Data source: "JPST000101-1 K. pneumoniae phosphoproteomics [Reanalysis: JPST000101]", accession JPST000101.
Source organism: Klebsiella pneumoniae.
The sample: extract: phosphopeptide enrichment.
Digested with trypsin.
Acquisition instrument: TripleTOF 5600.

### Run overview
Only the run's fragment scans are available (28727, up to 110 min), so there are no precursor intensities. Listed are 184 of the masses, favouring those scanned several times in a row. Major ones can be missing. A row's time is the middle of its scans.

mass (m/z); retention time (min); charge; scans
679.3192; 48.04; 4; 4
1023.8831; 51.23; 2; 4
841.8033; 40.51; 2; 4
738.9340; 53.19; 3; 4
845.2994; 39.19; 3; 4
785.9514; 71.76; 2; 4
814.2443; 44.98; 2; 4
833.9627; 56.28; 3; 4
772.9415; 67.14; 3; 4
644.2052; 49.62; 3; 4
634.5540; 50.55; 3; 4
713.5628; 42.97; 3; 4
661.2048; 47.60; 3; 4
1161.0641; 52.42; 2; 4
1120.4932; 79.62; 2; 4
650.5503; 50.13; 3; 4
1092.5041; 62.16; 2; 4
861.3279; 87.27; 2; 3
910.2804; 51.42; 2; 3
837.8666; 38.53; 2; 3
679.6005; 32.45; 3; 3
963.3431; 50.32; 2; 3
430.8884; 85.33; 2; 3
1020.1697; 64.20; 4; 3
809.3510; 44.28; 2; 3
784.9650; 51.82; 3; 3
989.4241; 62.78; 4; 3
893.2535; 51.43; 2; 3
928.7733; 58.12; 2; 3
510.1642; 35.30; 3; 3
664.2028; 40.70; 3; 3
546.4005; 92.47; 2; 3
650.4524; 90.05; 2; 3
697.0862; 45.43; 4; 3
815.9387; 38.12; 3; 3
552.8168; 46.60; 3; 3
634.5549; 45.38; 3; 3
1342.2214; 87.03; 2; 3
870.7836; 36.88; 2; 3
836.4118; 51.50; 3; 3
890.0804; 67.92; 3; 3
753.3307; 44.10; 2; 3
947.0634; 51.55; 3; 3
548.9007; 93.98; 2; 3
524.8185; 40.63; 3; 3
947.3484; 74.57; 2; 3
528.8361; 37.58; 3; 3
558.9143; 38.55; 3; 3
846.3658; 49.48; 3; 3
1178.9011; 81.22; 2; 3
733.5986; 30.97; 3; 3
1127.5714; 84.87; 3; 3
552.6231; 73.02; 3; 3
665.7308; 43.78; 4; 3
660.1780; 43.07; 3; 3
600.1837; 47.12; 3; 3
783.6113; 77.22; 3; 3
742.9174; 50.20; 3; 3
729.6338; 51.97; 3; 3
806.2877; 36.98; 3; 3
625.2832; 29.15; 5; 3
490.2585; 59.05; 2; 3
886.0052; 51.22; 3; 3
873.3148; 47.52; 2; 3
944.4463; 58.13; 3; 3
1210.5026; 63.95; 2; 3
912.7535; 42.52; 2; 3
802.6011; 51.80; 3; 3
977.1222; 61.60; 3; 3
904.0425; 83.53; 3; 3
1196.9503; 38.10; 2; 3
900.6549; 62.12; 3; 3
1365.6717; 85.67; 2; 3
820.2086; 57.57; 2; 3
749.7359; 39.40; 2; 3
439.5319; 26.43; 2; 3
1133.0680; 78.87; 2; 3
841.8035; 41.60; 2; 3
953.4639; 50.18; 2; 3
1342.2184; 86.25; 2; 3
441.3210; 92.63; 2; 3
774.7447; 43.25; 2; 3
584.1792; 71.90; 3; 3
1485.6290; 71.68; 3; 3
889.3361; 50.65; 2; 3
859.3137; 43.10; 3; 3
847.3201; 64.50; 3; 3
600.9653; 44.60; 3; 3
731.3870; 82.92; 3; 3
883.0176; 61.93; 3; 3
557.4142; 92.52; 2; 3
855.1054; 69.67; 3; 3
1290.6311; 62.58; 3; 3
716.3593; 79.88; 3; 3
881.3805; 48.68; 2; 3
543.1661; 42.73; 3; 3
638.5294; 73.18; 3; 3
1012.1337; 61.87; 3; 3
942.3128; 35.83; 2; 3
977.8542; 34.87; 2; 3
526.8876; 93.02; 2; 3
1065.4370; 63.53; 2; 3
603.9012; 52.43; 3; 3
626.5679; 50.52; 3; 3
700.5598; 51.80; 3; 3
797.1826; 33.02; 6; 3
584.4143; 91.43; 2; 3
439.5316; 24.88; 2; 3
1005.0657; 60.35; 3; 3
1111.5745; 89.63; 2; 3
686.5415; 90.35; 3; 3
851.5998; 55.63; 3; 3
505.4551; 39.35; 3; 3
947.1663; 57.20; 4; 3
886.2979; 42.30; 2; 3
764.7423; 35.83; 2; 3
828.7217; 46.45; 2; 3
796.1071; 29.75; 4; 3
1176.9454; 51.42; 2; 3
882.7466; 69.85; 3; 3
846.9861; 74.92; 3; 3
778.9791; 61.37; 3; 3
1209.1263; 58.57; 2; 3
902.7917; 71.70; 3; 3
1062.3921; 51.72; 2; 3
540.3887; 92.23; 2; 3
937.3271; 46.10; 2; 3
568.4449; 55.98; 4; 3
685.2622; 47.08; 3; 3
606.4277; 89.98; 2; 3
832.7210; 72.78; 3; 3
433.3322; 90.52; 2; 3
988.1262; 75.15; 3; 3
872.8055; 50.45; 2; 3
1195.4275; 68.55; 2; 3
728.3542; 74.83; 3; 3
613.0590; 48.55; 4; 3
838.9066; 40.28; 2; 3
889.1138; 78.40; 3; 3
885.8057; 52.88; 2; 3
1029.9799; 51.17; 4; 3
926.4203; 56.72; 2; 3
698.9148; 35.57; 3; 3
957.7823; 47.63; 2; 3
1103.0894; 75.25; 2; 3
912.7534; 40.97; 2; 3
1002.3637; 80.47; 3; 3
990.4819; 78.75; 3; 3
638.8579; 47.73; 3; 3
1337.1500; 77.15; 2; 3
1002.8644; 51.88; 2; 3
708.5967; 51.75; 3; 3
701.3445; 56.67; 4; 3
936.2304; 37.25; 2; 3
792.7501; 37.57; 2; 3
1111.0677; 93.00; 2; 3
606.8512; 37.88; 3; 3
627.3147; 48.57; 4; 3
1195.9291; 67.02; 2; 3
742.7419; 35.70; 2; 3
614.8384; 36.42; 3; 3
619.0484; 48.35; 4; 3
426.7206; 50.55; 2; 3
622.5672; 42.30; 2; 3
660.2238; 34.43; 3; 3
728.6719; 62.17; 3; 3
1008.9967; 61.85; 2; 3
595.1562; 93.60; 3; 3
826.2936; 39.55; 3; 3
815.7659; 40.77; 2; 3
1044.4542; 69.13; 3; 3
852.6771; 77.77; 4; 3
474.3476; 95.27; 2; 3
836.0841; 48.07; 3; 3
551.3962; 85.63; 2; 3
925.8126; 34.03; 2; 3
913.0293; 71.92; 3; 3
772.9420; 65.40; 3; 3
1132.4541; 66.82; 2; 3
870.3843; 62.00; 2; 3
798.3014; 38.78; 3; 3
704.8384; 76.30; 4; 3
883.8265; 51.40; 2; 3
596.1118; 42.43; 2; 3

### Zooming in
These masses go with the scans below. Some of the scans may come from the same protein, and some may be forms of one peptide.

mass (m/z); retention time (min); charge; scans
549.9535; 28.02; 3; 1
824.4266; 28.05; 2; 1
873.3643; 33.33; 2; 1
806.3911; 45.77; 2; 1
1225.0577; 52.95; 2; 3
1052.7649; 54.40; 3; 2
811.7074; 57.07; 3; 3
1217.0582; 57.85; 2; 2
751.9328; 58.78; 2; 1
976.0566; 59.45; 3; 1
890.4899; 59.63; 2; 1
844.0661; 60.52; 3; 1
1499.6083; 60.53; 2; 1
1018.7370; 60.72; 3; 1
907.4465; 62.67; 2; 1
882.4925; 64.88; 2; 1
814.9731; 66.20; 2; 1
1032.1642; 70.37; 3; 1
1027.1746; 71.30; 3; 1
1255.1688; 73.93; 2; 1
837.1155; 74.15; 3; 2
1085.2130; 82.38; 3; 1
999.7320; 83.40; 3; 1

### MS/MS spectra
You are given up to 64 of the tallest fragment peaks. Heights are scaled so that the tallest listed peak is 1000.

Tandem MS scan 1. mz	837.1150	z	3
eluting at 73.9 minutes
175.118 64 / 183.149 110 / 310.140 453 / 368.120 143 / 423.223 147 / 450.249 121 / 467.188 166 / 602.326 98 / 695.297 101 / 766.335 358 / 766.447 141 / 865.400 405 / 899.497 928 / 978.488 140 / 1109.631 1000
Peptide candidates:
#1 DDHVLDAVLPPDIPIPSIAEVQR [probable, 90%]
Fragment ions: 175.12 [y1], 310.14 [int PPD], 368.12 [b3], 423.22 [int LPPD], 450.25 [y8++], 467.19 [b4], 602.33 [y5], 695.30 [b6], 766.34 [b7], 865.40 [b8], 899.50 [y8], 978.49 [b9], 1109.63 [y10]

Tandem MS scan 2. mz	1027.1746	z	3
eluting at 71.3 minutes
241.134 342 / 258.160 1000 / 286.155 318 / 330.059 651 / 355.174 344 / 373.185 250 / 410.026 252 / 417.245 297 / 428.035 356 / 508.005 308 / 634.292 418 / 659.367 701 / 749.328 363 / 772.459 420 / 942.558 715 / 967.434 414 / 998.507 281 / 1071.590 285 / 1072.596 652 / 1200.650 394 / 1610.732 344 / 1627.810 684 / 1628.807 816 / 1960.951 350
Peptide candidates:
#1 WVSLPGEGGHVDFAPNSEEEGIILEELR [probable, 90%]
Fragment ions: 258.16 [a2], 286.16 [b2], 355.17 [b3-H2O], 373.19 [b3], 417.25 [y3], 659.37 [y5], 772.46 [y6], 942.56 [y8], 1071.59 [y9], 1200.65 [y10], 1627.81 [y14], 1628.81 [y14 isotope], 1960.95 [y17]

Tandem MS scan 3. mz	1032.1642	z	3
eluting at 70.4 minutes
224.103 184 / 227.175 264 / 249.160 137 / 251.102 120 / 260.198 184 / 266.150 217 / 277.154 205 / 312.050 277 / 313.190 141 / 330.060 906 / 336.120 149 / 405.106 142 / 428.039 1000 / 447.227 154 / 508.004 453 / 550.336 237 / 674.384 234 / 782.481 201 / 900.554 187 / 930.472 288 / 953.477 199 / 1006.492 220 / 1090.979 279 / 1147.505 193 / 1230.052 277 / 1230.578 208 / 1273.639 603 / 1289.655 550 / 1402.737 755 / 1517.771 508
Peptide candidates:
#1 LIAGPSVYIC(cam)DEC(cam)VDLC(cam)NDIIREEIK [probable, 90%]
Fragment ions: 227.18 [b2], 260.20 [y2], 405.11 [int C(cam)DE], 447.23 [int PSVY], 674.38 [y5], 900.55 [y7], 1090.98 [y17++], 1289.66 [y10], 1402.74 [y11], 1517.77 [y12]

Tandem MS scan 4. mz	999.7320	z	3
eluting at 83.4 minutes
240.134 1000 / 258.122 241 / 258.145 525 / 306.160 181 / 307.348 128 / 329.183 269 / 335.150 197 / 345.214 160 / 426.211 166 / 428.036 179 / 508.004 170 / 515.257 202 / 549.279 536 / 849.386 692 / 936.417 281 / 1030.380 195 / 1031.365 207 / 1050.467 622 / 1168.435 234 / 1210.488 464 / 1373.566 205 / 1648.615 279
Peptide candidates:
#1 ASVAWFFEGC(cam)GHC(cam)DYC(cam)NSGNETLC(cam)R [confident, 99%]
Fragment ions: 240.13 [b3-H2O], 258.12 [int AW], 258.15 [b3], 329.18 [b4], 335.15 [y2], 515.26 [b5], 549.28 [y4], 849.39 [y7], 936.42 [y8], 1030.38 [y17++], 1050.47 [y9], 1168.44 [y19++], 1210.49 [y10], 1373.57 [y11], 1648.62 [y13]

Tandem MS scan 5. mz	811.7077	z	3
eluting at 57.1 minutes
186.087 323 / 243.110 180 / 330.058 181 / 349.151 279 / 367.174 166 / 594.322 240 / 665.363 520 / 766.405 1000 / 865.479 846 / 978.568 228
Peptide candidates:
#1 NAGYTVDGGMAEEC(cam)IVTANYAVK [probable, 90%]
Fragment ions: 186.09 [b2], 243.11 [b3], 349.15 [int ANY], 594.32 [y5], 665.36 [y6], 766.41 [y7], 865.48 [y8], 978.57 [y9]

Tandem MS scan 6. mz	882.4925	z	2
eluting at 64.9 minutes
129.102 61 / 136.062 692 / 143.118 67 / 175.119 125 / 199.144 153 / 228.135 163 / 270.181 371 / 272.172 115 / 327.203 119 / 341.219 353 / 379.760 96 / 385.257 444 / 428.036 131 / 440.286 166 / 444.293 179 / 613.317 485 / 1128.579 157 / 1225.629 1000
Peptide candidates:
#1 VVAVGLPPEAMSLDIPR [probable, 90%]
Fragment ions: 175.12 [y1], 199.14 [b2], 228.14 [int AVG], 270.18 [b3], 272.17 [y2], 327.20 [int VAVG], 341.22 [int AVGL], 385.26 [y3], 613.32 [y11++], 1128.58 [y10], 1225.63 [y11]

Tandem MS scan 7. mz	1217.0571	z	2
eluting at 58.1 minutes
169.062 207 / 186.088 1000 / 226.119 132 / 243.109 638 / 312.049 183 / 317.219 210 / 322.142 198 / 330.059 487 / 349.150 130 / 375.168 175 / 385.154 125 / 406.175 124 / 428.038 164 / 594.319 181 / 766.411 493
The same neutral mass as scan 5, in a different charge state. Recurring here: scan 5's b2, b3 and y7.
Peptide candidates:
#1 NAGYTVDGGMAEEC(cam)IVTANYAVK [probable, 90%]
Fragment ions: 169.06 [b2-NH3], 186.09 [b2], 243.11 [b3], 317.22 [y3], 322.14 [int GYT], 349.15 [int ANY], 406.18 [b4], 766.41 [y7]

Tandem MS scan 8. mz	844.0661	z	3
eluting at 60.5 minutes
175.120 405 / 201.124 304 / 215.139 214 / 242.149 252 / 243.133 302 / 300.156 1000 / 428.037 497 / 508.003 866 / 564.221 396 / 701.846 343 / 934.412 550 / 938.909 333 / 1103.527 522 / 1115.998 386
Peptide candidates:
#1 ALDLQLDDEDRQAIAALDC(cam)NDR [probable, 90%]
Fragment ions: 175.12 [y1], 242.15 [int LQ], 300.16 [b3], 564.22 [y4], 701.85 [y12++], 934.41 [y8], 938.91 [y16++]

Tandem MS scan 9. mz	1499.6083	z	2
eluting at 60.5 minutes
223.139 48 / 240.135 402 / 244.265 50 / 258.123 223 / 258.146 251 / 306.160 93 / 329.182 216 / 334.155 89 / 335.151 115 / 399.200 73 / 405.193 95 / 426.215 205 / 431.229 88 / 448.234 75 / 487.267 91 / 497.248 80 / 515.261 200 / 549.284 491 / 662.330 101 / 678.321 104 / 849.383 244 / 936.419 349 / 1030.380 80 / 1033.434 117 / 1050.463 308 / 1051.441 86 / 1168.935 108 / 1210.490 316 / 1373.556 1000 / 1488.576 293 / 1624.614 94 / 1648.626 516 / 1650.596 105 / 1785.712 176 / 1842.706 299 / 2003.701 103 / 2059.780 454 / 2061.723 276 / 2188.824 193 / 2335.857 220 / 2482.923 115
Peptide candidates:
#1 ASVAWFFEGC(cam)GHC(cam)DYC(cam)NSGNETLC(cam)R picked at isotope +1 [confident, 99%]
Fragment ions: 240.14 [b3-H2O], 258.12 [int AW], 258.15 [b3], 306.16 [int WF-CO], 329.18 [b4], 334.16 [int WF], 335.15 [y2], 405.19 [int AWF], 448.23 [y3], 487.27 [a5], 497.25 [b5-H2O], 515.26 [b5], 549.28 [y4], 662.33 [b6], 678.32 [y5], 849.38 [y7], 936.42 [y8], 1030.38 [y17++], 1033.43 [y9-NH3], 1050.46 [y9], 1210.49 [y10], 1373.56 [y11], 1488.58 [y12], 1624.61 [b14], 1648.63 [y13], 1842.71 [y15], 2059.78 [y17], 2188.82 [y18], 2335.86 [y19], 2482.92 [y20]

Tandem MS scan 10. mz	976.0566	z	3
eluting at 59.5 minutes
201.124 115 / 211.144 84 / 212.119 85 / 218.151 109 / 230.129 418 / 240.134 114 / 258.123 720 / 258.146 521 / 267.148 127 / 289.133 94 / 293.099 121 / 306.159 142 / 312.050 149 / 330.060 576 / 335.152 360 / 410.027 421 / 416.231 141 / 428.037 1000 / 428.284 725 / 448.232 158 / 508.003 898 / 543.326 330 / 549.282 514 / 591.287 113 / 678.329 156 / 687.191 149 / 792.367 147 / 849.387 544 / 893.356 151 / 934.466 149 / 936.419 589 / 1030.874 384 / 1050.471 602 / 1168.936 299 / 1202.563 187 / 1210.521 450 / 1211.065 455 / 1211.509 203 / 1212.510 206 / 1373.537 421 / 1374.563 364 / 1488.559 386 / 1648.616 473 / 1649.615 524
Relative to scan 4, the neutral mass is about 71.03 Da lighter. Shared peaks include that scan's y2, y4, y7, y8, y9, y11 and y13.
Peptide candidates:
#1 SVAWFFEGC(cam)GHC(cam)DYC(cam)NSGNETLC(cam)R [confident, 99%]
Fragment ions: 240.13 [b3-H2O], 258.15 [b3], 335.15 [y2], 448.23 [y3], 549.28 [y4], 591.29 [b5], 678.33 [y5], 792.37 [y6], 849.39 [y7], 893.36 [y14++], 936.42 [y8], 1030.87 [b17-NH3++], 1050.47 [y9], 1373.54 [y11], 1488.56 [y12], 1648.62 [y13], 1649.62 [y13 isotope]

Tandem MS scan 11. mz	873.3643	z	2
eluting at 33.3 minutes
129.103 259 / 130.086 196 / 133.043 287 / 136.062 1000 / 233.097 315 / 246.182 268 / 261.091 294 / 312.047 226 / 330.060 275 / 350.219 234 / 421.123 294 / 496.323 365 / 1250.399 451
Peptide candidates:
#1 MEC(cam)C(cam)GVC(cam)HTDLHVK [probable, 90%]
Fragment ions: 129.10 [y1-H2O], 130.09 [y1-NH3], 133.04 [immonium C(cam)], 233.10 [a2], 246.18 [y2], 261.09 [b2], 350.22 [int LHV], 421.12 [b3], 496.32 [y4], 1250.40 [b10]

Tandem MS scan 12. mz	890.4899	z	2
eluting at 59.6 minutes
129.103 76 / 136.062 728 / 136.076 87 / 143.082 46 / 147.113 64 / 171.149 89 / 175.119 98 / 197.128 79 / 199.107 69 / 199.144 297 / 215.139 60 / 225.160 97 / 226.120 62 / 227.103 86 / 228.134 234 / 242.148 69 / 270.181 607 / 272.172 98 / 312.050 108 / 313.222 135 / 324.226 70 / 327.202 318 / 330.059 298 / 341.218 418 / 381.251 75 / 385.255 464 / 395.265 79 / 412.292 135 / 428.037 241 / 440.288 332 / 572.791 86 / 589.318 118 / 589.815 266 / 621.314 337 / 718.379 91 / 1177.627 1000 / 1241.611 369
Relative to scan 6, the neutral mass is about 15.99 Da heavier. Shared peaks include scan 6's b2, b3, y1, y2 and y3. Moved by the same mass, divided by the ion's charge: scan 6's y11 to 1241.61, y11++ to 621.31.
Peptide candidates:
#1 VVAVGLPPEAM(ox)SLDIPR [probable, 90%]
Fragment ions: 171.15 [a2], 175.12 [y1], 199.14 [b2], 228.13 [int AVG], 270.18 [b3], 272.17 [y2], 327.20 [int VAVG], 341.22 [int AVGL], 385.26 [y3], 572.79 [y10++], 589.32 [y11-CH4SO++], 621.31 [y11++], 1177.63 [y11-CH4SO], 1241.61 [y11]

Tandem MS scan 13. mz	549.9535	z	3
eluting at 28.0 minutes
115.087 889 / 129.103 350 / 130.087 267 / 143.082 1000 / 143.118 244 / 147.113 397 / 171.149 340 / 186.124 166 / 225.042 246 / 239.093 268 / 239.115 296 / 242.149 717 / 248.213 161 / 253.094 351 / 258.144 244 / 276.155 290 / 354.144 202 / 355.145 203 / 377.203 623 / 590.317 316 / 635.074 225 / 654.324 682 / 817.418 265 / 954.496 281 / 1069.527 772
Peptide candidates:
#1 AAVVTHDHQVNVTEK [confident, 99%]
Fragment ions: 115.09 [a2], 129.10 [y1-H2O], 130.09 [y1-NH3], 143.08 [b2], 147.11 [y1], 239.12 [int TH], 242.15 [b3], 253.09 [int HD], 258.14 [y2-H2O], 276.16 [y2], 377.20 [y3], 590.32 [y5], 654.32 [y11++], 954.50 [y8], 1069.53 [y9]

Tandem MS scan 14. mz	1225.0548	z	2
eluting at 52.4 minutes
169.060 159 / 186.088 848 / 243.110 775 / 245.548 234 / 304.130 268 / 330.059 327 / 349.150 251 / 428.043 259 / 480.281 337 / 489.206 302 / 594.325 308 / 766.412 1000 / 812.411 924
Against scan 5, the neutral mass is about 15.99 Da heavier. Shared peaks include that scan's b2, b3, y5 and y7.
Peptide candidates:
#1 NAGYTVDGGM(ox)AEEC(cam)IVTANYAVK [possible, 60%]
Fragment ions: 169.06 [b2-NH3], 186.09 [b2], 243.11 [b3], 349.15 [int ANY], 480.28 [y4], 489.21 [b5-H2O], 594.33 [y5], 766.41 [y7]

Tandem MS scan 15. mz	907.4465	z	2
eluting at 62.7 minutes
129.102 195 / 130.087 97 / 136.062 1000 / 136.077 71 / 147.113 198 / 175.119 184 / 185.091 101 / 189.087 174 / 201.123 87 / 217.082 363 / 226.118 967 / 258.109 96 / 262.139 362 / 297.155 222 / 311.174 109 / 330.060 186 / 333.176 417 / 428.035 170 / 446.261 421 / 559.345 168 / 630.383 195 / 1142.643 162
Peptide candidates:
#1 SEDDPQAQELAALIADK [confident, 99%]
Fragment ions: 129.10 [y1-H2O], 130.09 [y1-NH3], 147.11 [y1], 189.09 [a2], 217.08 [b2], 226.12 [int PQ], 258.11 [int QE], 262.14 [y2], 297.16 [int PQA], 333.18 [y3], 446.26 [y4], 559.35 [y5], 630.38 [y6], 1142.64 [y11]

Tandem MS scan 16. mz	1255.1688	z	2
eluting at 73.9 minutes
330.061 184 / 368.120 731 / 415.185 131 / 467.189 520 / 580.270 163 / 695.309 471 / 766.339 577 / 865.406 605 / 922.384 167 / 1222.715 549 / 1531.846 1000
The same neutral mass as scan 1, at another charge and at about the same time. The peaks in common include scan 1's b3, b4, b7 and b8.
Peptide candidates:
#1 DDHVLDAVLPPDIPIPSIAEVQR [probable, 90%]
Fragment ions: 368.12 [b3], 467.19 [b4], 580.27 [b5], 766.34 [b7], 865.41 [b8], 1222.72 [y11], 1531.85 [y14]

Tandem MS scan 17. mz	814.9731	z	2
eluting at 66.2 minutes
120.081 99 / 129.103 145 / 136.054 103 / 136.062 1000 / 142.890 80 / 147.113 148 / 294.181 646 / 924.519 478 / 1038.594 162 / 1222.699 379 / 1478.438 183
Peptide candidates:
#1 VTLRPLEDINAIFK [probable, 90%]
Fragment ions: 120.08 [immonium F], 129.10 [y1-H2O], 147.11 [y1], 294.18 [y2], 924.52 [b8], 1222.70 [b11]

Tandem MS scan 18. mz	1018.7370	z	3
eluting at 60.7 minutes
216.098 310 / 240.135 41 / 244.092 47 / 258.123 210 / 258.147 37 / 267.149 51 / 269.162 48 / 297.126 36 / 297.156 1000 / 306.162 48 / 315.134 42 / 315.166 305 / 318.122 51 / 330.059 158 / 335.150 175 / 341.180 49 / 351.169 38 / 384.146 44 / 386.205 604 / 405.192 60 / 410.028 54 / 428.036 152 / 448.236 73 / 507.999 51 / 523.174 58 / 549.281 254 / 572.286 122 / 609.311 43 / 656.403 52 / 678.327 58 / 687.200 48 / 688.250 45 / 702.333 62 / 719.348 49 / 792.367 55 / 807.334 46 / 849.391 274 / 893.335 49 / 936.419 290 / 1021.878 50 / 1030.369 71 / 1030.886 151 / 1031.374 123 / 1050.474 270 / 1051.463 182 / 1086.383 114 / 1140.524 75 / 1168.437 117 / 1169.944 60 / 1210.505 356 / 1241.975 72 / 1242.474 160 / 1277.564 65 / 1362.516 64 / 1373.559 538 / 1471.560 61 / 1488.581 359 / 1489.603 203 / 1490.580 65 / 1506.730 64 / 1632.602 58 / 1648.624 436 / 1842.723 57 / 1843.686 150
Relative to scan 4, the neutral mass is about 57.02 Da heavier. Recurring here: scan 4's y7, y8, y9, y10, y11, y13, y17++ and y19++. Shifted by that mass: scan 4's b3 to 315.17, b4 to 386.21, b5 to 572.29.
Peptide candidates:
#1 (cam)-ASVAWFFEGC(cam)GHC(cam)DYC(cam)NSGNETLC(cam)R [likely, 70%]
Fragment ions: 216.10 [b2], 240.14 [int SVA-H2O], 244.09 [int NE], 258.12 [int AW], 258.15 [int SVA], 297.16 [b3-H2O], 315.17 [b3], 318.12 [y2-NH3], 335.15 [y2], 386.21 [b4], 405.19 [int AWF], 448.24 [y3], 549.28 [y4], 572.29 [b5], 678.33 [y5], 719.35 [b6], 792.37 [y6], 849.39 [y7], 893.34 [y14++], 936.42 [y8], 1021.88 [y17-NH3++], 1030.37 [y17++], 1050.47 [y9], 1086.38 [y18-NH3++], 1168.44 [y19++], 1210.51 [y10], 1241.98 [y20++], 1242.47 [y20++ isotope], 1373.56 [y11], 1471.56 [y12-NH3], 1488.58 [y12], 1648.62 [y13], 1842.72 [y15]

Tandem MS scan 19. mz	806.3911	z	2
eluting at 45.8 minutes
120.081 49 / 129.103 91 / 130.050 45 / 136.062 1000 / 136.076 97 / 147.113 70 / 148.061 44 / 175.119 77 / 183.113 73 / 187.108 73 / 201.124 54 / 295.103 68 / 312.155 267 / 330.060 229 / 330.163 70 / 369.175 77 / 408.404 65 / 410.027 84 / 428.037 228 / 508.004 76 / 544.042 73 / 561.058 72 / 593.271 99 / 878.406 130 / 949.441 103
Peptide candidates:
#1 LSELGYAAVDDETTK [probable, 90%]
Fragment ions: 129.10 [y1-H2O], 136.08 [immonium Y], 147.11 [y1], 183.11 [b2-H2O], 201.12 [b2], 312.16 [b3-H2O], 330.16 [b3], 593.27 [y5], 878.41 [y8], 949.44 [y9]

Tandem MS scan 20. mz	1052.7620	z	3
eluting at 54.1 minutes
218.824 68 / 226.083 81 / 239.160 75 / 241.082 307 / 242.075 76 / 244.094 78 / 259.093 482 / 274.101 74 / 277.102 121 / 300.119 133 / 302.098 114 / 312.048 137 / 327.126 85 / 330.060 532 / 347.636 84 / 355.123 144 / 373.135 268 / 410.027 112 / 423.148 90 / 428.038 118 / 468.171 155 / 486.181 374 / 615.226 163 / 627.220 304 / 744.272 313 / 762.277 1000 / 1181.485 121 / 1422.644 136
Peptide candidates: no peptide assigned

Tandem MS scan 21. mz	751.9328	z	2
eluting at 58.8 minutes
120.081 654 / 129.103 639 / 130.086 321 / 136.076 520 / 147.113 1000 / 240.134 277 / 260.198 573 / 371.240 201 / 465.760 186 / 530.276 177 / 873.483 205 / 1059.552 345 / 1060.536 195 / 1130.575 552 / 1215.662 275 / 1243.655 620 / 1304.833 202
Peptide candidates:
#1 TLRPLEYGEALLK [confident, 99%]
Fragment ions: 129.10 [y1-H2O], 130.09 [y1-NH3], 136.08 [immonium Y], 147.11 [y1], 260.20 [y2], 371.24 [b3], 465.76 [b8++], 530.28 [b9++], 873.48 [b7], 1059.55 [b9], 1130.58 [b10], 1243.66 [b11]

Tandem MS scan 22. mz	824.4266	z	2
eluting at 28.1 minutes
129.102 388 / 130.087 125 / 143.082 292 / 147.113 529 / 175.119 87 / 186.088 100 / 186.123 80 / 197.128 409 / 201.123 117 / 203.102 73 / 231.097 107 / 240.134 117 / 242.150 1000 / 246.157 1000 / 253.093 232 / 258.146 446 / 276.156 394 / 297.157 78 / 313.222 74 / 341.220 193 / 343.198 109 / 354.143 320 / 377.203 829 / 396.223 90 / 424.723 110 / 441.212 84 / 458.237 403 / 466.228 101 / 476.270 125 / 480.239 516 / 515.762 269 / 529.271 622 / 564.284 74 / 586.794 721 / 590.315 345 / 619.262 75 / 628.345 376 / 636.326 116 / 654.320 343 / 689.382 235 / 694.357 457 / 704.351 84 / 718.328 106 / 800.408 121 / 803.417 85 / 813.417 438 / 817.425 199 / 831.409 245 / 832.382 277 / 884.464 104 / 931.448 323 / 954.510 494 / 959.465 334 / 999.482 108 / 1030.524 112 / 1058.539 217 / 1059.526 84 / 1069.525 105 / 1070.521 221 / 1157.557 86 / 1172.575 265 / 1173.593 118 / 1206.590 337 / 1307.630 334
Same neutral mass as scan 13, at another charge and at about the same time. Recurring here: scan 13's b3, y1, y2, y3, y5, y8, y9 and y11++.
Peptide candidates:
#1 AAVVTHDHQVNVTEK [confident, 99%]
Fragment ions: 129.10 [y1-H2O], 130.09 [y1-NH3], 143.08 [b2], 147.11 [y1], 201.12 [int VT], 203.10 [int TE-CO], 231.10 [int TE], 242.15 [b3], 253.09 [int HD], 258.15 [y2-H2O], 276.16 [y2], 313.22 [a4], 341.22 [b4], 354.14 [int THD], 377.20 [y3], 476.27 [y4], 480.24 [b9++], 586.79 [b11++], 590.32 [y5], 636.33 [b12++], 654.32 [y11++], 689.38 [y6], 694.36 [b7], 800.41 [y7-NH3], 803.42 [a8], 831.41 [b8], 954.51 [y8], 959.47 [b9], 1058.54 [b10], 1069.53 [y9], 1172.58 [b11], 1206.59 [y10], 1307.63 [y11]

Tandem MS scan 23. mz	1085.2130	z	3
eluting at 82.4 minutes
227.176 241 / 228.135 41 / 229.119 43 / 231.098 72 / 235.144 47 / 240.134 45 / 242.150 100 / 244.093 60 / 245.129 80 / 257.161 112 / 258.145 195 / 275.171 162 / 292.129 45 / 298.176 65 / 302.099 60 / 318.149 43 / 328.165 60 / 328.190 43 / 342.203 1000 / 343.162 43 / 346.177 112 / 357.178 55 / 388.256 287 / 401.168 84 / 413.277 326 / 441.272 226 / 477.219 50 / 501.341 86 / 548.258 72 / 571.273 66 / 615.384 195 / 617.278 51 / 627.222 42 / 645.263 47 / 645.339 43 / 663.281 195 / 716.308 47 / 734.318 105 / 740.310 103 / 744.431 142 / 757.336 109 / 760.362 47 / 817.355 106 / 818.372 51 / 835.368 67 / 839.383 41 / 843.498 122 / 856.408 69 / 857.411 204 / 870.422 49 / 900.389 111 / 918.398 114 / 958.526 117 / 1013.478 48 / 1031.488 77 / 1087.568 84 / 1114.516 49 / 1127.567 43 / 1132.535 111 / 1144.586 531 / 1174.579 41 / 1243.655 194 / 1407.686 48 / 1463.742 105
Peptide candidates:
#1 LLDVPFTMADATTLTEAGYVGEDVENIIQK [confident, 99%]
Fragment ions: 227.18 [b2], 228.14 [int NI], 229.12 [int LD], 231.10 [int TE], 242.15 [int IQ], 244.09 [int EN], 245.13 [int PF], 257.16 [y2-H2O], 258.15 [y2-NH3], 275.17 [y2], 292.13 [int AGY], 302.10 [int GED], 328.17 [int PFT-H2O], 328.19 [int LDV], 342.20 [b3], 343.16 [int VEN], 346.18 [int PFT], 357.18 [int ENI], 388.26 [y3], 401.17 [int VGED], 413.28 [a4], 441.27 [b4], 477.22 [int PFTM], 501.34 [y4], 548.26 [int PFTMA], 615.38 [y5], 663.28 [int PFTMAD], 744.43 [y6], 843.50 [y7], 958.53 [y8], 1087.57 [y9], 1127.57 [y10-NH3], 1144.59 [y10], 1174.58 [b11], 1243.66 [y11], 1463.74 [y13]

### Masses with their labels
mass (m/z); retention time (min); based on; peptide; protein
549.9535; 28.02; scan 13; AAVVTHDHQVNVTEK; adhP
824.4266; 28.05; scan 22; AAVVTHDHQVNVTEK; adhP
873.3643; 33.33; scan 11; MEC(cam)C(cam)GVC(cam)HTDLHVK; adhP
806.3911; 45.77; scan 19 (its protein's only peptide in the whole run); LSELGYAAVDDETTK; thrC (rests on one peptide)
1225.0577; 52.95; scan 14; NAGYTVDGGM(ox)AEEC(cam)IVTANYAVK (uncertain); adhP, if the peptide is right
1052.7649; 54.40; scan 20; unassigned; -
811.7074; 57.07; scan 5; NAGYTVDGGMAEEC(cam)IVTANYAVK; adhP
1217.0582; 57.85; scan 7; NAGYTVDGGMAEEC(cam)IVTANYAVK; adhP
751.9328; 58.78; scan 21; TLRPLEYGEALLK; adhP
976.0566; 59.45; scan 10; SVAWFFEGC(cam)GHC(cam)DYC(cam)NSGNETLC(cam)R; adhP
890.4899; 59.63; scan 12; VVAVGLPPEAM(ox)SLDIPR; adhP
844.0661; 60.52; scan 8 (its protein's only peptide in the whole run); ALDLQLDDEDRQAIAALDC(cam)NDR; dkgB (rests on one peptide)
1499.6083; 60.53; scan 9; ASVAWFFEGC(cam)GHC(cam)DYC(cam)NSGNETLC(cam)R picked at isotope +1; adhP
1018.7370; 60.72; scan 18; (cam)-ASVAWFFEGC(cam)GHC(cam)DYC(cam)NSGNETLC(cam)R (uncertain); adhP, if the peptide is right
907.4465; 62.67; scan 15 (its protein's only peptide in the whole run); SEDDPQAQELAALIADK; mtlD (rests on one peptide)
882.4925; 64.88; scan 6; VVAVGLPPEAMSLDIPR; adhP
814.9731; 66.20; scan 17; VTLRPLEDINAIFK; adhP
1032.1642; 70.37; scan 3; LIAGPSVYIC(cam)DEC(cam)VDLC(cam)NDIIREEIK; clpX
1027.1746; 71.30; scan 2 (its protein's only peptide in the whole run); WVSLPGEGGHVDFAPNSEEEGIILEELR; glk (rests on one peptide)
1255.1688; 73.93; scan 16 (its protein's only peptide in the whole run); DDHVLDAVLPPDIPIPSIAEVQR; amn (rests on one peptide)
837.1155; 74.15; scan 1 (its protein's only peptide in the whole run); DDHVLDAVLPPDIPIPSIAEVQR; amn (rests on one peptide)
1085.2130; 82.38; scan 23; LLDVPFTMADATTLTEAGYVGEDVENIIQK; clpX
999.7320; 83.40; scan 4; ASVAWFFEGC(cam)GHC(cam)DYC(cam)NSGNETLC(cam)R; adhP

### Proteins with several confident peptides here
- Scans 3 and 23: 2 peptides of ATP-dependent Clp protease ATP-binding subunit ClpX (clpX, A6T5I1). These scans cover residues 28-53 and 135-164 of its 424 residues.
- Scans 4, 5, 6, 7, 9, 10, 11, 12, 13, 17, 21 and 22: 8 peptides of alcohol dehydrogenase (adhP, A0AB74QTG7). These scans cover residues 3-44, 80-104, 108-130, 255-271 and 306-319 of its 336 residues. Scans 14 and 18 may belong here too.